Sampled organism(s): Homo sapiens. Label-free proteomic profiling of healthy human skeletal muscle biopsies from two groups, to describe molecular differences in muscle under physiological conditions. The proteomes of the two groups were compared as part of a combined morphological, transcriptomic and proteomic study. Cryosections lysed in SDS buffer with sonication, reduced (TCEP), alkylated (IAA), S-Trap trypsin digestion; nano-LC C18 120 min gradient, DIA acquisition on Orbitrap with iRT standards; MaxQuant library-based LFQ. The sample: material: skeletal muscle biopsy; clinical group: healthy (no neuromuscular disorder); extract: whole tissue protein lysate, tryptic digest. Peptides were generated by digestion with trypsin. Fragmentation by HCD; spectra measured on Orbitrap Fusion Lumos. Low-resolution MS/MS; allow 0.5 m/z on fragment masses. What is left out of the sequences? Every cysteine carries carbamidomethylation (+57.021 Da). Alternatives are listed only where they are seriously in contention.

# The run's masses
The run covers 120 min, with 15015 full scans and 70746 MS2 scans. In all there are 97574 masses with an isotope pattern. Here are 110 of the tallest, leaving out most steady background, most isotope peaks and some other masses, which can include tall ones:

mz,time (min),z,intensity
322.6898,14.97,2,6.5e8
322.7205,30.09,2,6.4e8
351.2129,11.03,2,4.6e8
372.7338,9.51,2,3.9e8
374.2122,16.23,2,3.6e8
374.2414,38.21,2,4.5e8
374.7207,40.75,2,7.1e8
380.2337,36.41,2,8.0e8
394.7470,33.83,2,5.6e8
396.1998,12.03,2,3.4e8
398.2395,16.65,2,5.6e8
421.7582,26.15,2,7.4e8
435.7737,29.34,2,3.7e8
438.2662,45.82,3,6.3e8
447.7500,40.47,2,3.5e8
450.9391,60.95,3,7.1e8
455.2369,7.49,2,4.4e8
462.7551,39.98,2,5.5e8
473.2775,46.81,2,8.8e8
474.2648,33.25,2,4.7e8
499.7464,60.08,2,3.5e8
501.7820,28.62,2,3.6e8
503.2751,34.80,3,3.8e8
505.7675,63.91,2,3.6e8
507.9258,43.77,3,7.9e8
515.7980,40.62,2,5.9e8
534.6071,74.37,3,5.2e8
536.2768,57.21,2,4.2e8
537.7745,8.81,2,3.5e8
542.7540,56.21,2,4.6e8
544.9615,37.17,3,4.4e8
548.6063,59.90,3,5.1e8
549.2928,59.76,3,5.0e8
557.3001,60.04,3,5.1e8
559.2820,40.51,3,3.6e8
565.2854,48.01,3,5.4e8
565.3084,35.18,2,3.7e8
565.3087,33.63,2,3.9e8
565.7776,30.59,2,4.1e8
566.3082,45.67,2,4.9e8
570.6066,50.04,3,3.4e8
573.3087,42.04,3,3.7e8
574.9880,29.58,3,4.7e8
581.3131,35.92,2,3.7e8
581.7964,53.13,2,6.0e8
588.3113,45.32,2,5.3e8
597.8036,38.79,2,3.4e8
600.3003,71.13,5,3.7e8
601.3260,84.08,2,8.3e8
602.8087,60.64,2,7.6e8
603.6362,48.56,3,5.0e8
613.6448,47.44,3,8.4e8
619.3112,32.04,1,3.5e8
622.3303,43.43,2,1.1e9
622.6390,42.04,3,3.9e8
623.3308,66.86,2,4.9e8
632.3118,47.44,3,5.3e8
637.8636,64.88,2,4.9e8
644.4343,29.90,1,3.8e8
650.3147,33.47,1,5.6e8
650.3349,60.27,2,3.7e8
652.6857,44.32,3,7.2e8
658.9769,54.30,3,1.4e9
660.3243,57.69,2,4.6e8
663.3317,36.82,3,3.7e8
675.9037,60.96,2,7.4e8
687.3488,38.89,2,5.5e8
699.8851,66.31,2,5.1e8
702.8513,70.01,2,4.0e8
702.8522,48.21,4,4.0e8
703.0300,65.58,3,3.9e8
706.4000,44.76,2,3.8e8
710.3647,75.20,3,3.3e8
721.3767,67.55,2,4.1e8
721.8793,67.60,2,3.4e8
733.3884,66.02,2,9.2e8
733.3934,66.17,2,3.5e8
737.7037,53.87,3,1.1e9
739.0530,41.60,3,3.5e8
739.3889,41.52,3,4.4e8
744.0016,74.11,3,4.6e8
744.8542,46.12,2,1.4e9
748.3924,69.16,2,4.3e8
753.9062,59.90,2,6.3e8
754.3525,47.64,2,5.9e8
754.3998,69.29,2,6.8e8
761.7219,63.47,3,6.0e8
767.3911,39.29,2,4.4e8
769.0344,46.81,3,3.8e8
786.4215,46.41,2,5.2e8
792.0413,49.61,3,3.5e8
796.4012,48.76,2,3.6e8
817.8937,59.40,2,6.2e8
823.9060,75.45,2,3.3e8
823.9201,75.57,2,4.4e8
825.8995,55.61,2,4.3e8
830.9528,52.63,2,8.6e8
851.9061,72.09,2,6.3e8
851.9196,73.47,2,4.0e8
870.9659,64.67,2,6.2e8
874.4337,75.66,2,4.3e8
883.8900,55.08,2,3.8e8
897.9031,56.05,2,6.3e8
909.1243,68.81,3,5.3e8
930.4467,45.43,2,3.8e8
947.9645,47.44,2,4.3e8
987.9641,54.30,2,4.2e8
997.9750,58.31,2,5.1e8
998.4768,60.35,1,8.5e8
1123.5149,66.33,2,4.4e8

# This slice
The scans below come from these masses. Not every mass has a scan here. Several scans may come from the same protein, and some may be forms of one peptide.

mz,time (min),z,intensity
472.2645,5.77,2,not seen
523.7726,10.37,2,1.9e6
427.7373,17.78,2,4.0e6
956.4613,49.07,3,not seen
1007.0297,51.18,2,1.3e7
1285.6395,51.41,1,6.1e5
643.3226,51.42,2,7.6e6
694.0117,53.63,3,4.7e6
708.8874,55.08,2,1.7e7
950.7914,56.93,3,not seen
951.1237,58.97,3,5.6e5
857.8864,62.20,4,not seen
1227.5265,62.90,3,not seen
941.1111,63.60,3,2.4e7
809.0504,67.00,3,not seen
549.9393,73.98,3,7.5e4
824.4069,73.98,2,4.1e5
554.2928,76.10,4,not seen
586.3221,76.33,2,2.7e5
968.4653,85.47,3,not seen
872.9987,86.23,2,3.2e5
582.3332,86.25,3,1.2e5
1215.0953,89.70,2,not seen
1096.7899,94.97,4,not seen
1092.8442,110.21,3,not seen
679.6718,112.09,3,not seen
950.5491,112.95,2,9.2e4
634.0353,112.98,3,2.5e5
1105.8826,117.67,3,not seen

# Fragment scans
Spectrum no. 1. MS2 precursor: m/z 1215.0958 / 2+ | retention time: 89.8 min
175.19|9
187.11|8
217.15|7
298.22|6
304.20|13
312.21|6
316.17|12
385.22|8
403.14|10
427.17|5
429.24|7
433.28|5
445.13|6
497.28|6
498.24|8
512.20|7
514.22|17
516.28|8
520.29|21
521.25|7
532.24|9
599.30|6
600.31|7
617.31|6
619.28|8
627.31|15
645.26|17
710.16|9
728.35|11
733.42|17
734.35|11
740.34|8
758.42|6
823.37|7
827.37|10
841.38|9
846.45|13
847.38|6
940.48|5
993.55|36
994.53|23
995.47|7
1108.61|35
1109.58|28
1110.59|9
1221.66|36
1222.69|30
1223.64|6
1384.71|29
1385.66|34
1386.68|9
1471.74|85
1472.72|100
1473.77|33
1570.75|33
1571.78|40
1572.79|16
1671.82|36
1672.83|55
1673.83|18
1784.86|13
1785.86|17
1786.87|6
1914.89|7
Proposed sequence: ISEGEELTVSYIDFLNVSEER (prob. 99%)
Source protein: Histone-lysine N-methyltransferase SMYD1 (SMYD1, Q8NB12)
Fragment annotation: 1471.74 = y(12); 1571.78 = y(13) M+1; 993.55 = y(8); 1221.66 = y(10); 1671.82 = y(14); 1108.61 = y(9); 1570.75 = y(13); 1222.69 = y(10) M+1; 1384.71 = y(11); 1109.58 = y(9) M+1; 994.53 = y(8) M+1; 520.29 = y(4); 1785.86 = y(15) M+1; 733.42 = y(6); 645.26 = b(6); 627.31 = b(6)-H2O; 304.20 = y(2); 846.45 = y(7); 1784.86 = y(15); 841.38 = b(8)-H2O; 175.19 = y(1); 498.24 = b(5)-H2O; 740.34 = b(7)-H2O; 516.28 = b(5); 619.28 = y(5); 521.25 = y(4) M+1; 847.38 = y(7) M+1; 617.31 = a(6); 758.42 = b(7); 312.21 = b(3)-H2O; 940.48 = b(9)-H2O; 433.28 = y(3)

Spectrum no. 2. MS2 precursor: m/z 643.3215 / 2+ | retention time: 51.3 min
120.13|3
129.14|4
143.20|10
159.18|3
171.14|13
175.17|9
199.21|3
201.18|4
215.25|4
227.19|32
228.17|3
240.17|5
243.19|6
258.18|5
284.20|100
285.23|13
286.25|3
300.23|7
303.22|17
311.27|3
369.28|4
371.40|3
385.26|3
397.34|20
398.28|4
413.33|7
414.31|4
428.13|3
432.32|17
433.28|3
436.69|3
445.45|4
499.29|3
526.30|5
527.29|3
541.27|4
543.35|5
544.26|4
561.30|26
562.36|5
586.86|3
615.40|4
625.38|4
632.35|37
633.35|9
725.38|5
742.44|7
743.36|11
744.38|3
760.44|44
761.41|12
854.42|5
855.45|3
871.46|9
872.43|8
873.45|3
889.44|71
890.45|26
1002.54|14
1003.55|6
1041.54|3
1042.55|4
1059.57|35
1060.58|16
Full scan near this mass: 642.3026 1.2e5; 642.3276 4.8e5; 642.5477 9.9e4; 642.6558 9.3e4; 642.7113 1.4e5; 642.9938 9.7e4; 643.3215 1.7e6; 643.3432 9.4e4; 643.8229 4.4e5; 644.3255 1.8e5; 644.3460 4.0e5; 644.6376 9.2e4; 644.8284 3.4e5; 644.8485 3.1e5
Proposed sequence: (ac)-ALGLEQAEEQR (prob. 99%)
Source protein: Kelch-like protein 40 (KLHL40, Q2TBA0)
Fragment annotation: 284.20 = b(3); 889.44 = y(7); 760.44 = y(6); 632.35 = y(5); 1059.57 = y(9); 227.19 = b(2); 561.30 = y(4); 890.45 = y(7) M+1; 397.34 = b(4); 303.22 = y(2); 432.32 = y(3); 1060.58 = y(9) M+1; 1002.54 = y(8); 761.41 = y(6) M+1; 743.36 = y(6)-NH3; 175.17 = y(1); 633.35 = y(5) M+1; 871.46 = y(7)-H2O; 742.44 = y(6)-H2O; 1003.55 = y(8) M+1; 562.36 = y(4) M+1; 526.30 = b(5); 725.38 = b(7); 854.42 = b(8); 543.35 = y(4)-H2O; 398.28 = b(4) M+1; 615.40 = y(5)-NH3; 445.45 = y(7)^2; 1042.55 = y(9)-NH3; 369.28 = a(4); 586.86 = y(10)^2; 199.21 = a(2); 744.38 = y(6)-NH3 M+1; 433.28 = y(3) M+1; 1041.54 = y(9)-H2O; 855.45 = b(8) M+1

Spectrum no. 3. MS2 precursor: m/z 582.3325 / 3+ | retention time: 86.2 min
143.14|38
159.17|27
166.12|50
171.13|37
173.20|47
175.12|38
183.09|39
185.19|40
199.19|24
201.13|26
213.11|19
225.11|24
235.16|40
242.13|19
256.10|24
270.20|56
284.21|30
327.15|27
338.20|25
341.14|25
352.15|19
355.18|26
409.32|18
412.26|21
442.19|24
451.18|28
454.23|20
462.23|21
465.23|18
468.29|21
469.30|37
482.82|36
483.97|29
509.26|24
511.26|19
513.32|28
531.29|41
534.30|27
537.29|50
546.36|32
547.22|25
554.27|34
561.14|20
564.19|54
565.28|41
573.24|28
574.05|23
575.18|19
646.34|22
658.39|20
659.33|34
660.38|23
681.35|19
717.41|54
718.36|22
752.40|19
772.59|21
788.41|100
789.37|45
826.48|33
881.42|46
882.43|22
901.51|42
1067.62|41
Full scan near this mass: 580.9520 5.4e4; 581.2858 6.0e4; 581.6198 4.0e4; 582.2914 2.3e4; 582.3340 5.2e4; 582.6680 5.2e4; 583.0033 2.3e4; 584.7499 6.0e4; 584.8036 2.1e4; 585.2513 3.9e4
Proposed sequence: GLVIAYNLLAADAELAK (prob. 99%)
Source protein: Protein unc-45 homolog B (UNC45B, Q8IWX7)
Fragment annotation: 788.41 = y(8); 270.20 = b(3); 717.41 = y(7); 166.12 = y(3)^2; 789.37 = y(8) M+1; 901.51 = y(9); 531.29 = y(5); 143.14 = a(2); 171.13 = b(2); 451.18 = y(9)^2; 513.32 = y(5)-H2O; 201.13 = y(2)-NH3; 442.19 = y(4)-H2O or y(9)-H2O^2; 718.36 = y(7) M+1; 646.34 = y(6); 454.23 = b(5); 242.13 = a(3)

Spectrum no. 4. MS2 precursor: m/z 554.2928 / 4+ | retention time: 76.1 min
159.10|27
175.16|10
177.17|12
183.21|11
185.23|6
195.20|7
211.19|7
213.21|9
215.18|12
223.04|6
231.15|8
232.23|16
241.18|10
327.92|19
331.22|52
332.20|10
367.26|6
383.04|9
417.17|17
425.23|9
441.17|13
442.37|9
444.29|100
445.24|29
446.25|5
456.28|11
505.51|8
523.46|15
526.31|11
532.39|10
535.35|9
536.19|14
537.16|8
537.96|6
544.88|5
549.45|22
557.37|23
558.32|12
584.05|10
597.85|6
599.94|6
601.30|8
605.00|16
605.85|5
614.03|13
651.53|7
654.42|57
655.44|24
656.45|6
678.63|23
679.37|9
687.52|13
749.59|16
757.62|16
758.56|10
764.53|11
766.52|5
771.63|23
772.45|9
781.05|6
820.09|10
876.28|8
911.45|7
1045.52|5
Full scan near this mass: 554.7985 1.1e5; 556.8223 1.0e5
Proposed sequence: EEGFPIR(cit)PHYFWPLLVGR (prob. 35%); alternatively EEGFPIRPHYFWPLLVGR at M+1 (prob. 10%)
Either deamidation, or the instrument picked a heavier isotope.
Source protein: Leucine-rich PPR motif-containing protein, mitochondrial (LRPPRC, P42704), if the peptide is right
Fragment annotation, assuming the first: 444.29 = y(4); 654.42 = y(6); 331.22 = y(3); 445.24 = y(4) M+1; 159.10 = immonium W; 655.44 = y(6) M+1; 771.63 = y(12)^2; 557.37 = y(5); 327.92 = y(6)^2; 232.23 = y(2); 175.16 = y(1); 231.15 = a(2); 781.05 = b(12)^2

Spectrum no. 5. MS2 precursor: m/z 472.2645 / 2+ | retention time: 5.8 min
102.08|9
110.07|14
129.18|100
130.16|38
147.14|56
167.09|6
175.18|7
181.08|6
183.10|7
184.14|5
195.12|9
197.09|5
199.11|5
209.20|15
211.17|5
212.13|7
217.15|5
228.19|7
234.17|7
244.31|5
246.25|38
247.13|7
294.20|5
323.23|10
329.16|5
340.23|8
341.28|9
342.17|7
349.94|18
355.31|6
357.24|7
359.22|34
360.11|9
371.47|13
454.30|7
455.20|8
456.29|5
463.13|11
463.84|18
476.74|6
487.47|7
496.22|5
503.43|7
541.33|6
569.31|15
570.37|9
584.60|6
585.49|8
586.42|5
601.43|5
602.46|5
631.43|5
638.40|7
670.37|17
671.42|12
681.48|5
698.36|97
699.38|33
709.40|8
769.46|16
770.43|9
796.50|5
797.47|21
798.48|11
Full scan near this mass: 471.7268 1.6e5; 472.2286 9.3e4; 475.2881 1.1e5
Proposed sequence: GADLNNIVK (prob. 99%)
Source protein: Mitogen-activated protein kinase 14 (MAPK14, Q16539) (or a close relative)
Fragment annotation: 129.18 = b(2) or y(1)-H2O; 698.36 = b(7); 147.14 = y(1); 246.25 = y(2); 359.22 = y(3); 699.38 = b(7) M+1; 797.47 = b(8); 670.37 = a(7); 769.46 = a(8); 463.13 = parent-H2O^2; 341.28 = y(3)-H2O; 360.11 = y(3) M+1; 454.30 = b(5)-NH3; 228.19 = y(2)-H2O; 357.24 = b(4); 294.20 = y(5)^2

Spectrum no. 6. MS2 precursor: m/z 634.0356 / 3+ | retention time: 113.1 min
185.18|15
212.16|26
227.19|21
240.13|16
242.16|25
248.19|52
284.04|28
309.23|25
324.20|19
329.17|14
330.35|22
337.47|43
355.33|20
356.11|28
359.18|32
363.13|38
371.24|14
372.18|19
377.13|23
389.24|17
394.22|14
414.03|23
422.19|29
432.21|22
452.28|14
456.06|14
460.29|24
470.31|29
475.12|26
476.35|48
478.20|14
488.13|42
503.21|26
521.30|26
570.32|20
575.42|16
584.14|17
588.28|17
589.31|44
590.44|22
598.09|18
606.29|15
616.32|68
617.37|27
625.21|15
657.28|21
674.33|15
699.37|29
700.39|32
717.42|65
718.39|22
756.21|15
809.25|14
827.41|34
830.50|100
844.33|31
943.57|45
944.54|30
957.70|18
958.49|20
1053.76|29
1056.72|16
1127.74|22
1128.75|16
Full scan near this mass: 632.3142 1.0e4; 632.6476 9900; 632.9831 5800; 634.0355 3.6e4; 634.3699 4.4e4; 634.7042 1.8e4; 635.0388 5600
Proposed sequence: IFQNNGVALLLQLLDTK (prob. 99%)
Source protein: Protein unc-45 homolog B (UNC45B, Q8IWX7)
Fragment annotation: 830.50 = y(7); 717.42 = y(6); 248.19 = y(2); 476.35 = y(4); 943.57 = y(8); 589.31 = y(5); 363.13 = y(3); 827.41 = b(15)^2; 700.39 = y(6)-NH3; 359.18 = y(6)^2; 844.33 = b(8); 944.54 = y(8) M+1; 470.31 = b(9)-H2O^2; 699.37 = y(6)-H2O or y(13)^2; 503.21 = b(4); 1127.74 = y(10); 590.44 = y(5) M+1; 718.39 = y(6) M+1; 657.28 = b(6)-NH3; 372.18 = b(3)-NH3; 389.24 = b(3); 1056.72 = y(9); 1128.75 = y(10) M+1; 674.33 = b(6); 371.24 = b(3)-H2O

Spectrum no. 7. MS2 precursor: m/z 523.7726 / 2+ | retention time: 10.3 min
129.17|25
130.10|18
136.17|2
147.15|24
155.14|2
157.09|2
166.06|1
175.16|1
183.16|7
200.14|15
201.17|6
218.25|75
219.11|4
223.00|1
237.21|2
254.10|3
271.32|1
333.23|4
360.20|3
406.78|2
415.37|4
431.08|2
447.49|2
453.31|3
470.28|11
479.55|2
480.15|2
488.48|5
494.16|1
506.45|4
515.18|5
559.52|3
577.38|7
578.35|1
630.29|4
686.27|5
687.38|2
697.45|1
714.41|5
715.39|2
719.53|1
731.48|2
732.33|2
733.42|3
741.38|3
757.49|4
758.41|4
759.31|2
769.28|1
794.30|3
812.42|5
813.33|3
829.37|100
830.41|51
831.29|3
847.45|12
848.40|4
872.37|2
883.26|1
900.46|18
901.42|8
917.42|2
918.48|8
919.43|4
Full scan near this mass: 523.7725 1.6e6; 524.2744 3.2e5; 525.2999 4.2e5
Proposed sequence: KAAM(ox)AEPNAK (prob. 85%)
Source protein: Squalene monooxygenase (SQLE, Q14534)
Fragment annotation: 829.37 = b(8); 218.25 = y(2); 830.41 = b(8) M+1; 129.17 = y(1)-H2O; 147.15 = y(1); 900.46 = b(9); 200.14 = b(2); 847.45 = y(8); 918.48 = y(9); 183.16 = b(2)-NH3; 812.42 = b(8)-NH3; 919.43 = y(9) M+1; 848.40 = y(8) M+1; 813.33 = b(8)-NH3 M+1; 254.10 = b(3)-NH3; 715.39 = b(7)

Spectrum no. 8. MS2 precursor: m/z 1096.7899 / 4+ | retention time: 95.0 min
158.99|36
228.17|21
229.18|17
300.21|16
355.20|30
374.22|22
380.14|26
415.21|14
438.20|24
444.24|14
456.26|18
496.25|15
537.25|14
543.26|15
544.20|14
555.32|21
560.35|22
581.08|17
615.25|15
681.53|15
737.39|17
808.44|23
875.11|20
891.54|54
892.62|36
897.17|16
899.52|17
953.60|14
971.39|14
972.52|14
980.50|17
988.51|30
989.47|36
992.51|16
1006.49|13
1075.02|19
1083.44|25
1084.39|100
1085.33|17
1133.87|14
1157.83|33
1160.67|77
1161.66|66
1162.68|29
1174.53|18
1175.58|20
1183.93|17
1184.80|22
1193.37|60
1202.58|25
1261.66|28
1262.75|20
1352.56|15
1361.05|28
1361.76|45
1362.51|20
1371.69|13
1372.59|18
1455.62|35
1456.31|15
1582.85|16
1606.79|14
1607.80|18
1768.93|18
Proposed sequence: VQADEQFGIWLDSSSPEQTVPYLWSEETPATPIGQAIHR at M+1 (prob. 55%); alternatively VQ(deam)ADEQFGIWLDSSSPEQTVPYLWSEETPATPIGQAIHR (prob. 30%)
Source protein: Cytoplasmic dynein 1 heavy chain 1 (DYNC1H1, Q14204)
Fragment annotation, assuming the first: 1160.67 = y(11); 1161.66 = y(11) M+1; 891.54 = y(8); 158.99 = immonium W; 892.62 = y(8) M+1; 1157.83 = b(21)^2; 988.51 = b(9); 1261.66 = y(12); 1361.05 = y(24)^2; 1083.44 = y(19)^2; 228.17 = b(2); 1262.75 = y(12) M+1; 1174.53 = b(10); 581.08 = y(11)^2; 1183.93 = y(21)^2; 897.17 = y(16)^2; 992.51 = y(9); 543.26 = b(5); 681.53 = y(6); 496.25 = y(4); 1606.79 = y(15); 971.39 = b(9)-NH3; 953.60 = y(17)^2

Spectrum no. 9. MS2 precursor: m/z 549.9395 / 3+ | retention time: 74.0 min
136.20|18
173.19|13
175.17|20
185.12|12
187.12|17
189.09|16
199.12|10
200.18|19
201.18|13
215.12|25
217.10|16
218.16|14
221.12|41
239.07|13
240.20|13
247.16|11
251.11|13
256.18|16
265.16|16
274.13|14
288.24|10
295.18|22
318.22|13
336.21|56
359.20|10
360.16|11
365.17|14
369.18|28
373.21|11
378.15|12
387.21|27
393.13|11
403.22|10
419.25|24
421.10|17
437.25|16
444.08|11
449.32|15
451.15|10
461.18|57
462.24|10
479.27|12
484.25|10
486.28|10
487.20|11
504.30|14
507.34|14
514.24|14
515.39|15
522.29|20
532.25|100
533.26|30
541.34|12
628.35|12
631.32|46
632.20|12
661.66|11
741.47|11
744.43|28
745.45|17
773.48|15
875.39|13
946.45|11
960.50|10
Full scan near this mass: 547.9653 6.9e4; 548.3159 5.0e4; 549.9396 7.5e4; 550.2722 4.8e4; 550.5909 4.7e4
Proposed sequence: SELSDGIAMLVAGNDR (prob. 99%)
Source protein: Tripartite motif-containing protein 54 (TRIM54, Q9BYV2)
Fragment annotation: 532.25 = y(5) or b(5); 461.18 = y(4); 631.32 = y(6); 744.43 = y(7); 387.21 = b(8)^2 or y(3)-NH3; 175.17 = y(1); 745.45 = y(7) M+1; 189.09 = a(2); 217.10 = b(2); 773.48 = b(8); 514.24 = b(5)-H2O or y(5)-H2O; 875.39 = y(8); 632.20 = y(6) M+1; 946.45 = y(9); 462.24 = y(4) M+1; 199.12 = b(2)-H2O

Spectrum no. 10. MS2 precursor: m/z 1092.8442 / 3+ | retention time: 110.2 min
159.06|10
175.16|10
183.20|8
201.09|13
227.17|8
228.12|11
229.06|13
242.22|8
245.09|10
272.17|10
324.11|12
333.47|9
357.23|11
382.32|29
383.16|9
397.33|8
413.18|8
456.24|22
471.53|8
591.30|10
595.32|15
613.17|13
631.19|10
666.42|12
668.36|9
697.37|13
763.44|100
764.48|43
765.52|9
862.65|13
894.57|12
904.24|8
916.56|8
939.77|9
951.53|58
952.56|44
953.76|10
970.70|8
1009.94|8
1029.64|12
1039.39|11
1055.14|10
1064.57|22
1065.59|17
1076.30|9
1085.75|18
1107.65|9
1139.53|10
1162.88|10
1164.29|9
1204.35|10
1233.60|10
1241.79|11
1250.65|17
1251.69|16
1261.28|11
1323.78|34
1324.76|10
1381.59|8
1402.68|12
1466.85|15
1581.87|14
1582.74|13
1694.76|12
Proposed sequence: EDPMSAYFLQFDHLDSEWLGMPPLPSPR at M+1 (prob. 75%); alternatively EDPMSAYFLQ(deam)FDHLDSEWLGMPPLPSPR (prob. 20%)
Either deamidation, or the instrument picked a heavier isotope.
Source protein: Kelch-like protein 40 (KLHL40, Q2TBA0)
Fragment annotation, assuming the first: 763.44 = y(7); 951.53 = y(9); 952.56 = y(9) M+1; 764.48 = y(7) M+1; 382.32 = y(7)^2; 456.24 = y(4); 1064.57 = y(10); 1250.65 = y(11); 1065.59 = y(10) M+1; 1251.69 = y(11) M+1; 1466.85 = y(13); 1581.87 = y(14); 1582.74 = y(14) M+1; 613.17 = b(6)-H2O; 1694.76 = b(14); 324.11 = b(3)-H2O; 894.57 = y(8); 666.42 = y(6); 1241.79 = y(21)^2; 631.19 = b(6); 159.06 = immonium W; 1162.88 = b(19)^2; 245.09 = b(2); 175.16 = y(1); 272.17 = y(2); 916.56 = y(16)^2; 227.17 = b(2)-H2O

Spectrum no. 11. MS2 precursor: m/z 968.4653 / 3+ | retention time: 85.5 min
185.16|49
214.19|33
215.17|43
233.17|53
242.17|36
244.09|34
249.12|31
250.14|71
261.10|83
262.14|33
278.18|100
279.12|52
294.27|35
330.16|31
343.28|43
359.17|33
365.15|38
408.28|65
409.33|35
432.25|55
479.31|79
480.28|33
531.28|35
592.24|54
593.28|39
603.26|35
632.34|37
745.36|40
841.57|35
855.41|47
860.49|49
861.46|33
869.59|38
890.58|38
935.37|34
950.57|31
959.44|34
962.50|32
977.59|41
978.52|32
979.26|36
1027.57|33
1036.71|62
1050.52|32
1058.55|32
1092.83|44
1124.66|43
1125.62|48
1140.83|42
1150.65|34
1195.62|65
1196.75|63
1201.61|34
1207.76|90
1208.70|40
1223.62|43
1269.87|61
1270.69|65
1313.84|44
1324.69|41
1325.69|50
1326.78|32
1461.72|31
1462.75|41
Proposed sequence: AGLTM(ox)NDIDAFEFHEAFSGQILANFK at M+1 (prob. 85%)
Source protein: Trifunctional enzyme subunit beta, mitochondrial (HADHB, P55084)
Fragment annotation: 479.31 = y(4); 1195.62 = y(11); 408.28 = y(3); 592.24 = y(5); 1092.83 = y(19)^2; 343.28 = b(4); 1124.66 = y(10); 1324.69 = y(12); 977.59 = y(9); 869.59 = y(15)^2; 890.58 = y(8); 242.17 = b(3); 294.27 = y(2); 214.19 = a(3); 480.28 = y(4) M+1; 962.50 = parent-H2O^3; 1461.72 = y(13)

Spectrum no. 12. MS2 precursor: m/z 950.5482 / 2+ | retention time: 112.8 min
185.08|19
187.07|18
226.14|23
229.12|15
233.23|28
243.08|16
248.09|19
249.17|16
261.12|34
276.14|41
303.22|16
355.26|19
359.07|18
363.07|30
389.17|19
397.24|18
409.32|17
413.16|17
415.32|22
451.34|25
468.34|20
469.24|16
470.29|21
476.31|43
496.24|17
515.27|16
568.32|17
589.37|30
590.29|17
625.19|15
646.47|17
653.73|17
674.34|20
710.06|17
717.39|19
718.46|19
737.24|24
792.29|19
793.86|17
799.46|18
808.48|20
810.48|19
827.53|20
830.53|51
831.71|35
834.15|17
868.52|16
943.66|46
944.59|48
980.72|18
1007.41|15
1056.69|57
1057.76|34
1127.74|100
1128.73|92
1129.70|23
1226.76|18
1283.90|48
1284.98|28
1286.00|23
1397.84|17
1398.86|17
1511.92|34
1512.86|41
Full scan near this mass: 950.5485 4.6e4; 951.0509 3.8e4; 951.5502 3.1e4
Same neutral mass as scan 6, in a different charge state and at about the same time. Shared peaks include that scan's y(3), y(4), y(5), y(6), y(7), y(8), y(9) and y(10).
Proposed sequence: IFQNNGVALLLQLLDTK (prob. 99%)
Source protein: Protein unc-45 homolog B (UNC45B, Q8IWX7)
Fragment annotation: 1127.74 = y(10); 1056.69 = y(9); 830.53 = y(7); 1283.90 = y(12); 943.66 = y(8); 476.31 = y(4); 831.71 = y(7) M+1; 261.12 = b(2); 1057.76 = y(9) M+1; 1511.92 = y(14); 589.37 = y(5); 363.07 = y(3); 233.23 = a(2); 1284.98 = y(12) M+1; 827.53 = b(8)-NH3; 674.34 = b(6); 717.39 = y(6); 389.17 = b(3); 248.09 = y(2); 1226.76 = y(11); 1397.84 = y(13); 1398.86 = y(13) M+1

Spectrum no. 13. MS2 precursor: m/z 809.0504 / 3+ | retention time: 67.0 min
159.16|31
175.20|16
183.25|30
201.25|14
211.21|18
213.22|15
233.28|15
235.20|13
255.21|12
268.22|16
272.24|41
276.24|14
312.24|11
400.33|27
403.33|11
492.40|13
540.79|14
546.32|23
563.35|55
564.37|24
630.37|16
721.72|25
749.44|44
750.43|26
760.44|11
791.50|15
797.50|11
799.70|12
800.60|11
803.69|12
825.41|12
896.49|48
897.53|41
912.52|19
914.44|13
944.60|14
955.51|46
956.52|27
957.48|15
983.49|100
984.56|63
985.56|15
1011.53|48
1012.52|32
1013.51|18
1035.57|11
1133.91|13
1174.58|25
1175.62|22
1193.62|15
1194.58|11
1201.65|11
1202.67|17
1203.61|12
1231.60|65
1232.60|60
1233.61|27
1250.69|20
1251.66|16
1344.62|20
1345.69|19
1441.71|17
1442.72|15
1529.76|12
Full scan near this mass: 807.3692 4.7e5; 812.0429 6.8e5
Proposed sequence: GTWERPGGAAPLGYDFWYQPR at M+1 (prob. 50%)
Source protein: Methanethiol oxidase (SELENBP1, Q13228), if the peptide is right
Fragment annotation: 983.49 = b(10); 1231.60 = y(9); 984.56 = b(10) M+1; 1232.60 = y(9) M+1; 563.35 = y(4); 896.49 = y(6); 1011.53 = y(7); 749.44 = y(5); 272.24 = y(2); 1012.52 = y(7) M+1; 400.33 = y(3); 750.43 = y(5) M+1; 1174.58 = y(8); 721.72 = y(11)^2; 564.37 = y(4) M+1; 546.32 = y(4)-NH3; 1175.62 = y(8) M+1; 1250.69 = b(13); 1344.62 = y(10); 1345.69 = y(10) M+1; 912.52 = b(9); 1441.71 = y(11); 1251.66 = b(13) M+1; 175.20 = y(1); 630.37 = b(5); 1193.62 = b(12); 1442.72 = y(11) M+1; 540.79 = b(11)^2; 1133.91 = y(19)^2; 492.40 = b(10)^2; 255.21 = y(2)-NH3; 1194.58 = b(12) M+1

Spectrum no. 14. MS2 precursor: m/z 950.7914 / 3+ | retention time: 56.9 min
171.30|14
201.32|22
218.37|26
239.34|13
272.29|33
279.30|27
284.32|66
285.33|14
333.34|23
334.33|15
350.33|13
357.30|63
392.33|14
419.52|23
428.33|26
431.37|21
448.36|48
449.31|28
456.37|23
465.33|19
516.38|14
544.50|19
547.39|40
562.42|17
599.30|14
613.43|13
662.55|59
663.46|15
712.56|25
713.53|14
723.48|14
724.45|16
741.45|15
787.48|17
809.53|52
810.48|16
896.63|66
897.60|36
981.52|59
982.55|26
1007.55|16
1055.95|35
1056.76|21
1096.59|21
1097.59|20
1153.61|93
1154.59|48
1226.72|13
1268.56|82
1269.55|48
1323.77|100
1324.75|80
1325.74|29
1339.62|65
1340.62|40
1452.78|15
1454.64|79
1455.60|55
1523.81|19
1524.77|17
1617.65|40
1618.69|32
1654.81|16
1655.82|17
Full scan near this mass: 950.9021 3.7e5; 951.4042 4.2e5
Proposed sequence: EAALNNQPMQVMAEPSNEPSPALFHK (prob. 99%)
Source protein: Histone-lysine N-methyltransferase SMYD1 (SMYD1, Q8NB12)
Fragment annotation: 1323.77 = y(12); 1324.75 = y(12) M+1; 896.63 = y(8); 284.32 = y(2); 662.55 = y(12)^2; 897.60 = y(8) M+1; 1055.95 = y(19)^2; 272.29 = b(3); 712.56 = y(6); 201.32 = b(2); 431.37 = y(3); 544.50 = y(4); 1523.81 = y(14); 1524.77 = y(14) M+1; 1655.82 = y(15) M+1; 724.45 = b(7)-NH3; 1654.81 = y(15); 1452.78 = y(13); 741.45 = b(7); 723.48 = b(7)-H2O; 713.53 = y(6) M+1; 613.43 = b(6); 1226.72 = y(11)

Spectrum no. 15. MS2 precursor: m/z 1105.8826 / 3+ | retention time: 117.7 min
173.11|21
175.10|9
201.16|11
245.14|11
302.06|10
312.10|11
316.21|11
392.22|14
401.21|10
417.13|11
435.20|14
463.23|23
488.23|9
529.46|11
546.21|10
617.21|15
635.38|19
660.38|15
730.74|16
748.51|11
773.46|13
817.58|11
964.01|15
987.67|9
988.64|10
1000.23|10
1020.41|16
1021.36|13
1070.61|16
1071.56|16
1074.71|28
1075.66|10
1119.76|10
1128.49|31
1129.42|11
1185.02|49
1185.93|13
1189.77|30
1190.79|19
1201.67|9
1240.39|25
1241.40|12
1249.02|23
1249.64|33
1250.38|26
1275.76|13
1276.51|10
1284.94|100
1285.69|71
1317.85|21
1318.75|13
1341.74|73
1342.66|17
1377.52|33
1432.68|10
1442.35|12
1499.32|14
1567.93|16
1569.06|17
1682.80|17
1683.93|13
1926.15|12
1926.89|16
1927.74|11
Proposed sequence: TAFDEAIAELDTLNEDSYKDSTLIMQLLR (prob. 99%)
Source protein: 14-3-3 protein theta (YWHAQ, P27348)
Fragment annotation: 1284.94 = y(22)^2; 1185.02 = y(20)^2; 1128.49 = y(19)^2; 1189.77 = y(10); 1074.71 = y(9); 1240.39 = y(21)-H2O^2; 1249.02 = y(21)^2; 1317.85 = y(11); 173.11 = b(2); 635.38 = b(6); 1190.79 = y(10) M+1; 1569.06 = y(13) M+1; 1020.41 = y(17)^2; 1070.61 = y(18)^2; 1567.93 = y(13); 660.38 = y(5); 435.20 = b(4); 1318.75 = y(11) M+1; 1275.76 = y(22)-H2O^2; 773.46 = y(6); 1926.15 = y(16); 817.58 = b(15)^2; 201.16 = y(3)^2; 529.46 = y(4); 748.51 = b(7); 546.21 = b(5)-H2O; 1075.66 = y(9) M+1; 1000.23 = b(18)^2; 175.10 = y(1); 987.67 = y(8)

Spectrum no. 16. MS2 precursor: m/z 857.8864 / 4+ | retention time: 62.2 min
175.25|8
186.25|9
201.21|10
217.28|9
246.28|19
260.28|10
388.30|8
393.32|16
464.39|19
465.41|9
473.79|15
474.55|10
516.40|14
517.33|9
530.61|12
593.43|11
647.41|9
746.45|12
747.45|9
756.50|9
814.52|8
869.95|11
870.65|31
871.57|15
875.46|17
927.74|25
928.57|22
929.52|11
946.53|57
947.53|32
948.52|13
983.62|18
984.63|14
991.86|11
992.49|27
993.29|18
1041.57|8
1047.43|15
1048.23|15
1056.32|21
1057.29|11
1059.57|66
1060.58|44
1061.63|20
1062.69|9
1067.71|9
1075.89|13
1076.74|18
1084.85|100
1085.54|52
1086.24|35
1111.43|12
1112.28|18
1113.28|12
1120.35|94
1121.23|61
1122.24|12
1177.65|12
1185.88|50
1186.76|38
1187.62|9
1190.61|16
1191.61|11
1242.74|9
Proposed sequence: no confident match

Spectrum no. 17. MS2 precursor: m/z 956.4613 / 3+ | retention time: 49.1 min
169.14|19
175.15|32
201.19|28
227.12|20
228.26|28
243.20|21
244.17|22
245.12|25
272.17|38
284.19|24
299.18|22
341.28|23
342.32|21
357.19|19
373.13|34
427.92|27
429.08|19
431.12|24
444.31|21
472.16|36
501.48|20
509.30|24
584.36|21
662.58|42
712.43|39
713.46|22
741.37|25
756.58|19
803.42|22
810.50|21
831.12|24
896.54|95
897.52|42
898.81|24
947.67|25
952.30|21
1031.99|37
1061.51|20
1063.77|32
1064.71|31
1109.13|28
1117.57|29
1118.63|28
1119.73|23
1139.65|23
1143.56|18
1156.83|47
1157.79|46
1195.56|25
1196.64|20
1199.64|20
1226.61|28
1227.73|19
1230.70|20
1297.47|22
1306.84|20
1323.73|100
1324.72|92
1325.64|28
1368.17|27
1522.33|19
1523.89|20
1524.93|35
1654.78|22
Proposed sequence: EAALNNQPM(ox)QVMAEPSNEPSPALFHK at M+1 (prob. 55%); alternatively EAALNNQP(ox)MQVMAEPSNEPSPALFHK at M+1 (prob. 20%); alternatively EAALNNQPMQVM(ox)AEPSNEPSPALFHK at M+1 (prob. 10%)
These differ only in where the modification sits.
Source protein: Histone-lysine N-methyltransferase SMYD1 (SMYD1, Q8NB12)
Fragment annotation, assuming the first: 1323.73 = y(12); 896.54 = y(8); 1324.72 = y(12) M+1; 662.58 = y(12)^2; 897.52 = y(8) M+1; 712.43 = y(6); 272.17 = b(3); 1063.77 = y(19)^2; 1117.57 = b(21)-H2O^2; 201.19 = b(2); 1226.61 = y(11); 1195.56 = b(11)-NH3; 741.37 = b(7); 284.19 = y(2); 1139.65 = y(10); 244.17 = a(3); 1654.78 = y(15); 713.46 = y(6) M+1; 1523.89 = y(14); 1196.64 = b(11)-NH3 M+1; 1227.73 = y(11) M+1

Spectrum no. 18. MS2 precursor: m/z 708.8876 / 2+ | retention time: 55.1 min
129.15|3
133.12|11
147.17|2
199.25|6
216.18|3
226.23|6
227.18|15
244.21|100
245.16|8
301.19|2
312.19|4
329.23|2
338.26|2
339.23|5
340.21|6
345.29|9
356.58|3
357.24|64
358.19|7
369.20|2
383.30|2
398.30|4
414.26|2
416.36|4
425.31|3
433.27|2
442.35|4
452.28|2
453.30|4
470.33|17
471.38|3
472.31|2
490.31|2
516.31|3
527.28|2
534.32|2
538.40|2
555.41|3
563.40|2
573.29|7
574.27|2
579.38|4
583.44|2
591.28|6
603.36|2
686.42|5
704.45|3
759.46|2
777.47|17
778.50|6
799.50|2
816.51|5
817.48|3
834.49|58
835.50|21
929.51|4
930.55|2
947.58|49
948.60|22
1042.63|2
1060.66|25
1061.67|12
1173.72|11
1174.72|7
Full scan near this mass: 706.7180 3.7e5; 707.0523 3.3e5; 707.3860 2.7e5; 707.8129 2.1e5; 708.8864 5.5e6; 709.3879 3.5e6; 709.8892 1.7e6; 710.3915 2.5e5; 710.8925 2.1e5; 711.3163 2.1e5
Proposed sequence: DQLLLGPTYATPK (prob. 99%)
Source protein: Trifunctional enzyme subunit beta, mitochondrial (HADHB, P55084)
Fragment annotation: 244.21 = y(2); 357.24 = b(3); 834.49 = y(8); 947.58 = y(9); 1060.66 = y(10); 948.60 = y(9) M+1; 835.50 = y(8) M+1; 470.33 = b(4); 777.47 = y(7); 227.18 = b(2)-NH3 or y(2)-NH3; 1061.67 = y(10) M+1; 1173.72 = y(11) or b(11); 345.29 = y(3); 358.19 = b(3) M+1; 778.50 = y(7) M+1; 340.21 = b(3)-NH3; 816.51 = y(8)-H2O; 339.23 = b(3)-H2O; 453.30 = b(4)-NH3; 579.38 = y(5); 929.51 = y(9)-H2O; 416.36 = y(4); 442.35 = a(4); 398.30 = y(4)-H2O; 555.41 = a(5); 216.18 = a(2); 129.15 = y(1)-H2O; 471.38 = b(4) M+1; 329.23 = a(3); 583.44 = b(5); 147.17 = y(1); 1042.63 = y(10)-H2O; 759.46 = y(7)-H2O; 452.28 = b(4)-H2O

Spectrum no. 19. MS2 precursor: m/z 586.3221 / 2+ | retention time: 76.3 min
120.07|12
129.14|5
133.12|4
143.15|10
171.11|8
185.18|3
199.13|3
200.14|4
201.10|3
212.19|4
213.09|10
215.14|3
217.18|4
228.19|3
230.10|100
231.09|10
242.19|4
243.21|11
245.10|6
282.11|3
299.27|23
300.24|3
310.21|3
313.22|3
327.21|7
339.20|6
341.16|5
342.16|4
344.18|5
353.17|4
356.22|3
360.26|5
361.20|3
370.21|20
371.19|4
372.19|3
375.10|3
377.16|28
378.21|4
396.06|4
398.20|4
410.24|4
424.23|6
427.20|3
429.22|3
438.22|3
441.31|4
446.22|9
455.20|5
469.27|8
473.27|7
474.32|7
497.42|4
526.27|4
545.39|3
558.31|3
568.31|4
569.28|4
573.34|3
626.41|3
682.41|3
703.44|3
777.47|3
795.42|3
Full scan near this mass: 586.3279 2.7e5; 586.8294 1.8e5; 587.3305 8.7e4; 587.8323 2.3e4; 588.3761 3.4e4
Proposed sequence: GLQAVGVGIFPN (prob. 90%)
Source protein: Histone-lysine N-methyltransferase SMYD1 (SMYD1, Q8NB12)
Fragment annotation: 230.10 = y(2); 377.16 = y(3); 299.27 = b(3); 370.21 = b(4); 120.07 = immonium F; 143.15 = a(2); 213.09 = y(2)-NH3; 469.27 = b(5); 171.11 = b(2); 473.27 = y(4)-NH3; 526.27 = b(6); 353.17 = b(4)-NH3; 371.19 = b(4) M+1; 378.21 = y(3) M+1; 441.31 = a(5); 133.12 = y(1); 682.41 = b(8); 282.11 = b(3)-NH3; 703.44 = y(7); 795.42 = b(9); 777.47 = b(9)-H2O

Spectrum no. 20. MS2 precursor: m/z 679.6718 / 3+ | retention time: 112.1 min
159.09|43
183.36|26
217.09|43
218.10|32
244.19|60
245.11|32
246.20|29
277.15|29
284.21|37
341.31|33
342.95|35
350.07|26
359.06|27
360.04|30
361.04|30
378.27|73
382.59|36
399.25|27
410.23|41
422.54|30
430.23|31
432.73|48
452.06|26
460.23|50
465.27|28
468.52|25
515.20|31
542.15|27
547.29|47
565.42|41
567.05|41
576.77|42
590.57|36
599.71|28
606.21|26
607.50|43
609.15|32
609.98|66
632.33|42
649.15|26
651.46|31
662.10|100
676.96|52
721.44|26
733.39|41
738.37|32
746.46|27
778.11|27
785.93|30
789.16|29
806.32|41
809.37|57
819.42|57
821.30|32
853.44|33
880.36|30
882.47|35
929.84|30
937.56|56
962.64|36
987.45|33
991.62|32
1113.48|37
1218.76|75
Proposed sequence: DDFVQDVPALQAMFELAK (prob. 99%)
Source protein: Protein unc-45 homolog B (UNC45B, Q8IWX7)
Fragment annotation: 1218.76 = y(11); 378.27 = b(3); 609.98 = y(11)^2; 809.37 = y(7); 819.42 = b(7); 937.56 = y(8); 460.23 = y(4); 607.50 = y(5); 987.45 = b(9); 738.37 = y(6); 542.15 = b(10)-H2O^2; 350.07 = a(3); 721.44 = y(6)-NH3

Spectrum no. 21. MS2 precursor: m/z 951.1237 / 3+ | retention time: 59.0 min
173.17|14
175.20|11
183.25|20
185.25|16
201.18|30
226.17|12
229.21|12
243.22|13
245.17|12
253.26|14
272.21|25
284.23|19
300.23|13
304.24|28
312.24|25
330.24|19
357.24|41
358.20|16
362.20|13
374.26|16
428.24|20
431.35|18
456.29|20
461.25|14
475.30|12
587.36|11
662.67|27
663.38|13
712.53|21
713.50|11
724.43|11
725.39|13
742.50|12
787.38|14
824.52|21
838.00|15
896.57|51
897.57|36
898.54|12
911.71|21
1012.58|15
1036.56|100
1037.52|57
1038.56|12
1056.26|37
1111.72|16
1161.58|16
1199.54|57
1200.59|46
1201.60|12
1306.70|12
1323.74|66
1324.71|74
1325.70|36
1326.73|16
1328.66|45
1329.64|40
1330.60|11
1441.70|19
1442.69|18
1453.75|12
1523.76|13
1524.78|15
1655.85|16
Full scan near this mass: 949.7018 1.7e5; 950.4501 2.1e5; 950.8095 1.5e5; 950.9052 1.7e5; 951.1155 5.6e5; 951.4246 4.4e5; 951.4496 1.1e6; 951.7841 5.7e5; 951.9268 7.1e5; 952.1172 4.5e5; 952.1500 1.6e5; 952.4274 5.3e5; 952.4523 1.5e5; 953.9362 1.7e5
Against scan 14, this peptide measures about 1.00 Da heavier. Shared peaks include scan 14's b(2), b(3), y(2), y(3), y(6), y(8) and y(19)^2.
Proposed sequence: EAALNNQPMQVMAEPSN(deam)EPSPALFHK (prob. 55%); alternatively EAALNNQPMQVMAEPSNEPSPALFHK at M+1 (prob. 15%)
Source protein: Histone-lysine N-methyltransferase SMYD1 (SMYD1, Q8NB12), if the peptide is right
Fragment annotation, assuming the first: 1324.71 = y(12); 896.57 = y(8); 1056.26 = y(19)^2; 897.57 = y(8) M+1; 1325.70 = y(12) M+1; 201.18 = b(2); 272.21 = b(3); 712.53 = y(6); 284.23 = y(2); 431.35 = y(3); 1655.85 = y(15); 1524.78 = y(14); 173.17 = a(2); 1453.75 = y(13); 1306.70 = y(12)-H2O; 713.50 = y(6) M+1; 724.43 = b(7)-NH3

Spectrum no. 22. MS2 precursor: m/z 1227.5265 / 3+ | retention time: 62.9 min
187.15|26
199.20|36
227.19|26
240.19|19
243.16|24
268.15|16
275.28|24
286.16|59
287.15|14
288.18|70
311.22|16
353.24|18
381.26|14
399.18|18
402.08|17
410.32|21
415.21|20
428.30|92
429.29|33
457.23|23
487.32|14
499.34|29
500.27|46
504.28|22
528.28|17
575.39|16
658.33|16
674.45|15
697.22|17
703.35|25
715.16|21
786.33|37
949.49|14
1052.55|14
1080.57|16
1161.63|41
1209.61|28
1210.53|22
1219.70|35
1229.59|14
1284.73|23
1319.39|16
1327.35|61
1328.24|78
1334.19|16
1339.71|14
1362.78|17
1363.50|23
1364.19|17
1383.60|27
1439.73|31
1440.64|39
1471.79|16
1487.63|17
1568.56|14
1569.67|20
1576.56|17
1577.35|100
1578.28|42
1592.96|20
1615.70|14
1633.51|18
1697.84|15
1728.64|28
Proposed sequence: EGVIEPDTDAPQEMGDENAEITEEMMDQANDKK at M+1 (prob. 85%)
Source protein: Hsc70-interacting protein (ST13, P50502)
Fragment annotation: 288.18 = y(5)^2; 1327.35 = y(23)^2; 286.16 = b(3); 1439.73 = y(12); 1209.61 = y(10); 187.15 = b(2); 703.35 = y(6); 275.28 = y(2); 504.28 = y(4); 1210.53 = y(10) M+1; 1569.67 = b(15); 399.18 = b(4); 1576.56 = y(28)^2; 1362.78 = y(24)^2; 528.28 = b(5); 575.39 = y(5); 1080.57 = y(9); 268.15 = b(3)-H2O; 1697.84 = y(30)^2; 949.49 = y(8); 487.32 = y(4)-NH3; 381.26 = b(4)-H2O

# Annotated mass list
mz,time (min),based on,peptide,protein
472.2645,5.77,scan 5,GADLNNIVK,MAPK14 (or a close relative)
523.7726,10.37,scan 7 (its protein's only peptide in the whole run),KAAM(ox)AEPNAK,SQLE (rests on one peptide)
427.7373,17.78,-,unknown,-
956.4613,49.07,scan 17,EAALNNQPM(ox)QVMAEPSNEPSPALFHK at M+1 (site uncertain),SMYD1
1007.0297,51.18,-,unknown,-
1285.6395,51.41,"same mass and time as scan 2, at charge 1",(ac)-ALGLEQAEEQR,KLHL40
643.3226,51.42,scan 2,(ac)-ALGLEQAEEQR,KLHL40
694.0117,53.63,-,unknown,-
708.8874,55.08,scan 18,DQLLLGPTYATPK,HADHB
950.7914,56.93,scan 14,EAALNNQPMQVMAEPSNEPSPALFHK,SMYD1
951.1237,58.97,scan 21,EAALNNQPMQVMAEPSN(deam)EPSPALFHK (uncertain),"SMYD1, if the peptide is right"
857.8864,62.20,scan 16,unknown,-
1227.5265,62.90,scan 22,EGVIEPDTDAPQEMGDENAEITEEMMDQANDKK at M+1,ST13
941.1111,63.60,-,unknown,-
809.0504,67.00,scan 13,GTWERPGGAAPLGYDFWYQPR at M+1 (only a guess),"SELENBP1, if the peptide is right"
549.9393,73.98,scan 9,SELSDGIAMLVAGNDR,TRIM54
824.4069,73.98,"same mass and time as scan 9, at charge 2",SELSDGIAMLVAGNDR,TRIM54
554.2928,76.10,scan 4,EEGFPIR(cit)PHYFWPLLVGR (only a guess),"LRPPRC, if the peptide is right"
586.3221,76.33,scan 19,GLQAVGVGIFPN,SMYD1
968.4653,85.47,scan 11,AGLTM(ox)NDIDAFEFHEAFSGQILANFK at M+1,HADHB
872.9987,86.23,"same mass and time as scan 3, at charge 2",GLVIAYNLLAADAELAK,UNC45B
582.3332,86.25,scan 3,GLVIAYNLLAADAELAK,UNC45B
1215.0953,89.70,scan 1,ISEGEELTVSYIDFLNVSEER,SMYD1
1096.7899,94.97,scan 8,VQADEQFGIWLDSSSPEQTVPYLWSEETPATPIGQAIHR at M+1 (modification uncertain),DYNC1H1
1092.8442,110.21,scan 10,EDPMSAYFLQFDHLDSEWLGMPPLPSPR at M+1 (uncertain),KLHL40
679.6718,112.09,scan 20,DDFVQDVPALQAMFELAK,UNC45B
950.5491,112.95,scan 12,IFQNNGVALLLQLLDTK,UNC45B
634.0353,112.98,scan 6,IFQNNGVALLLQLLDTK,UNC45B
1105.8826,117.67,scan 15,TAFDEAIAELDTLNEDSYKDSTLIMQLLR,YWHAQ

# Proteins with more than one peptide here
- Scans 1, 14, 17 and 19: 3 peptides of Histone-lysine N-methyltransferase SMYD1 (SMYD1, Q8NB12). These scans cover residues 189-200, 242-262 and 463-488 of its 490 residues. Scan 21 may belong here too.
- Scans 2 and 10: 2 peptides of Kelch-like protein 40 (KLHL40, Q2TBA0). These scans cover residues 2-12 and 375-402 of its 621 residues.
- Scans 3, 6, 12 and 20: 3 peptides of Protein unc-45 homolog B (UNC45B, Q8IWX7). These scans cover residues 175-191, 546-563 and 868-884 of its 931 residues.
- Scans 11 and 18: 2 peptides of Trifunctional enzyme subunit beta, mitochondrial (HADHB, P55084). These scans cover residues 349-361 and 366-391 of its 474 residues.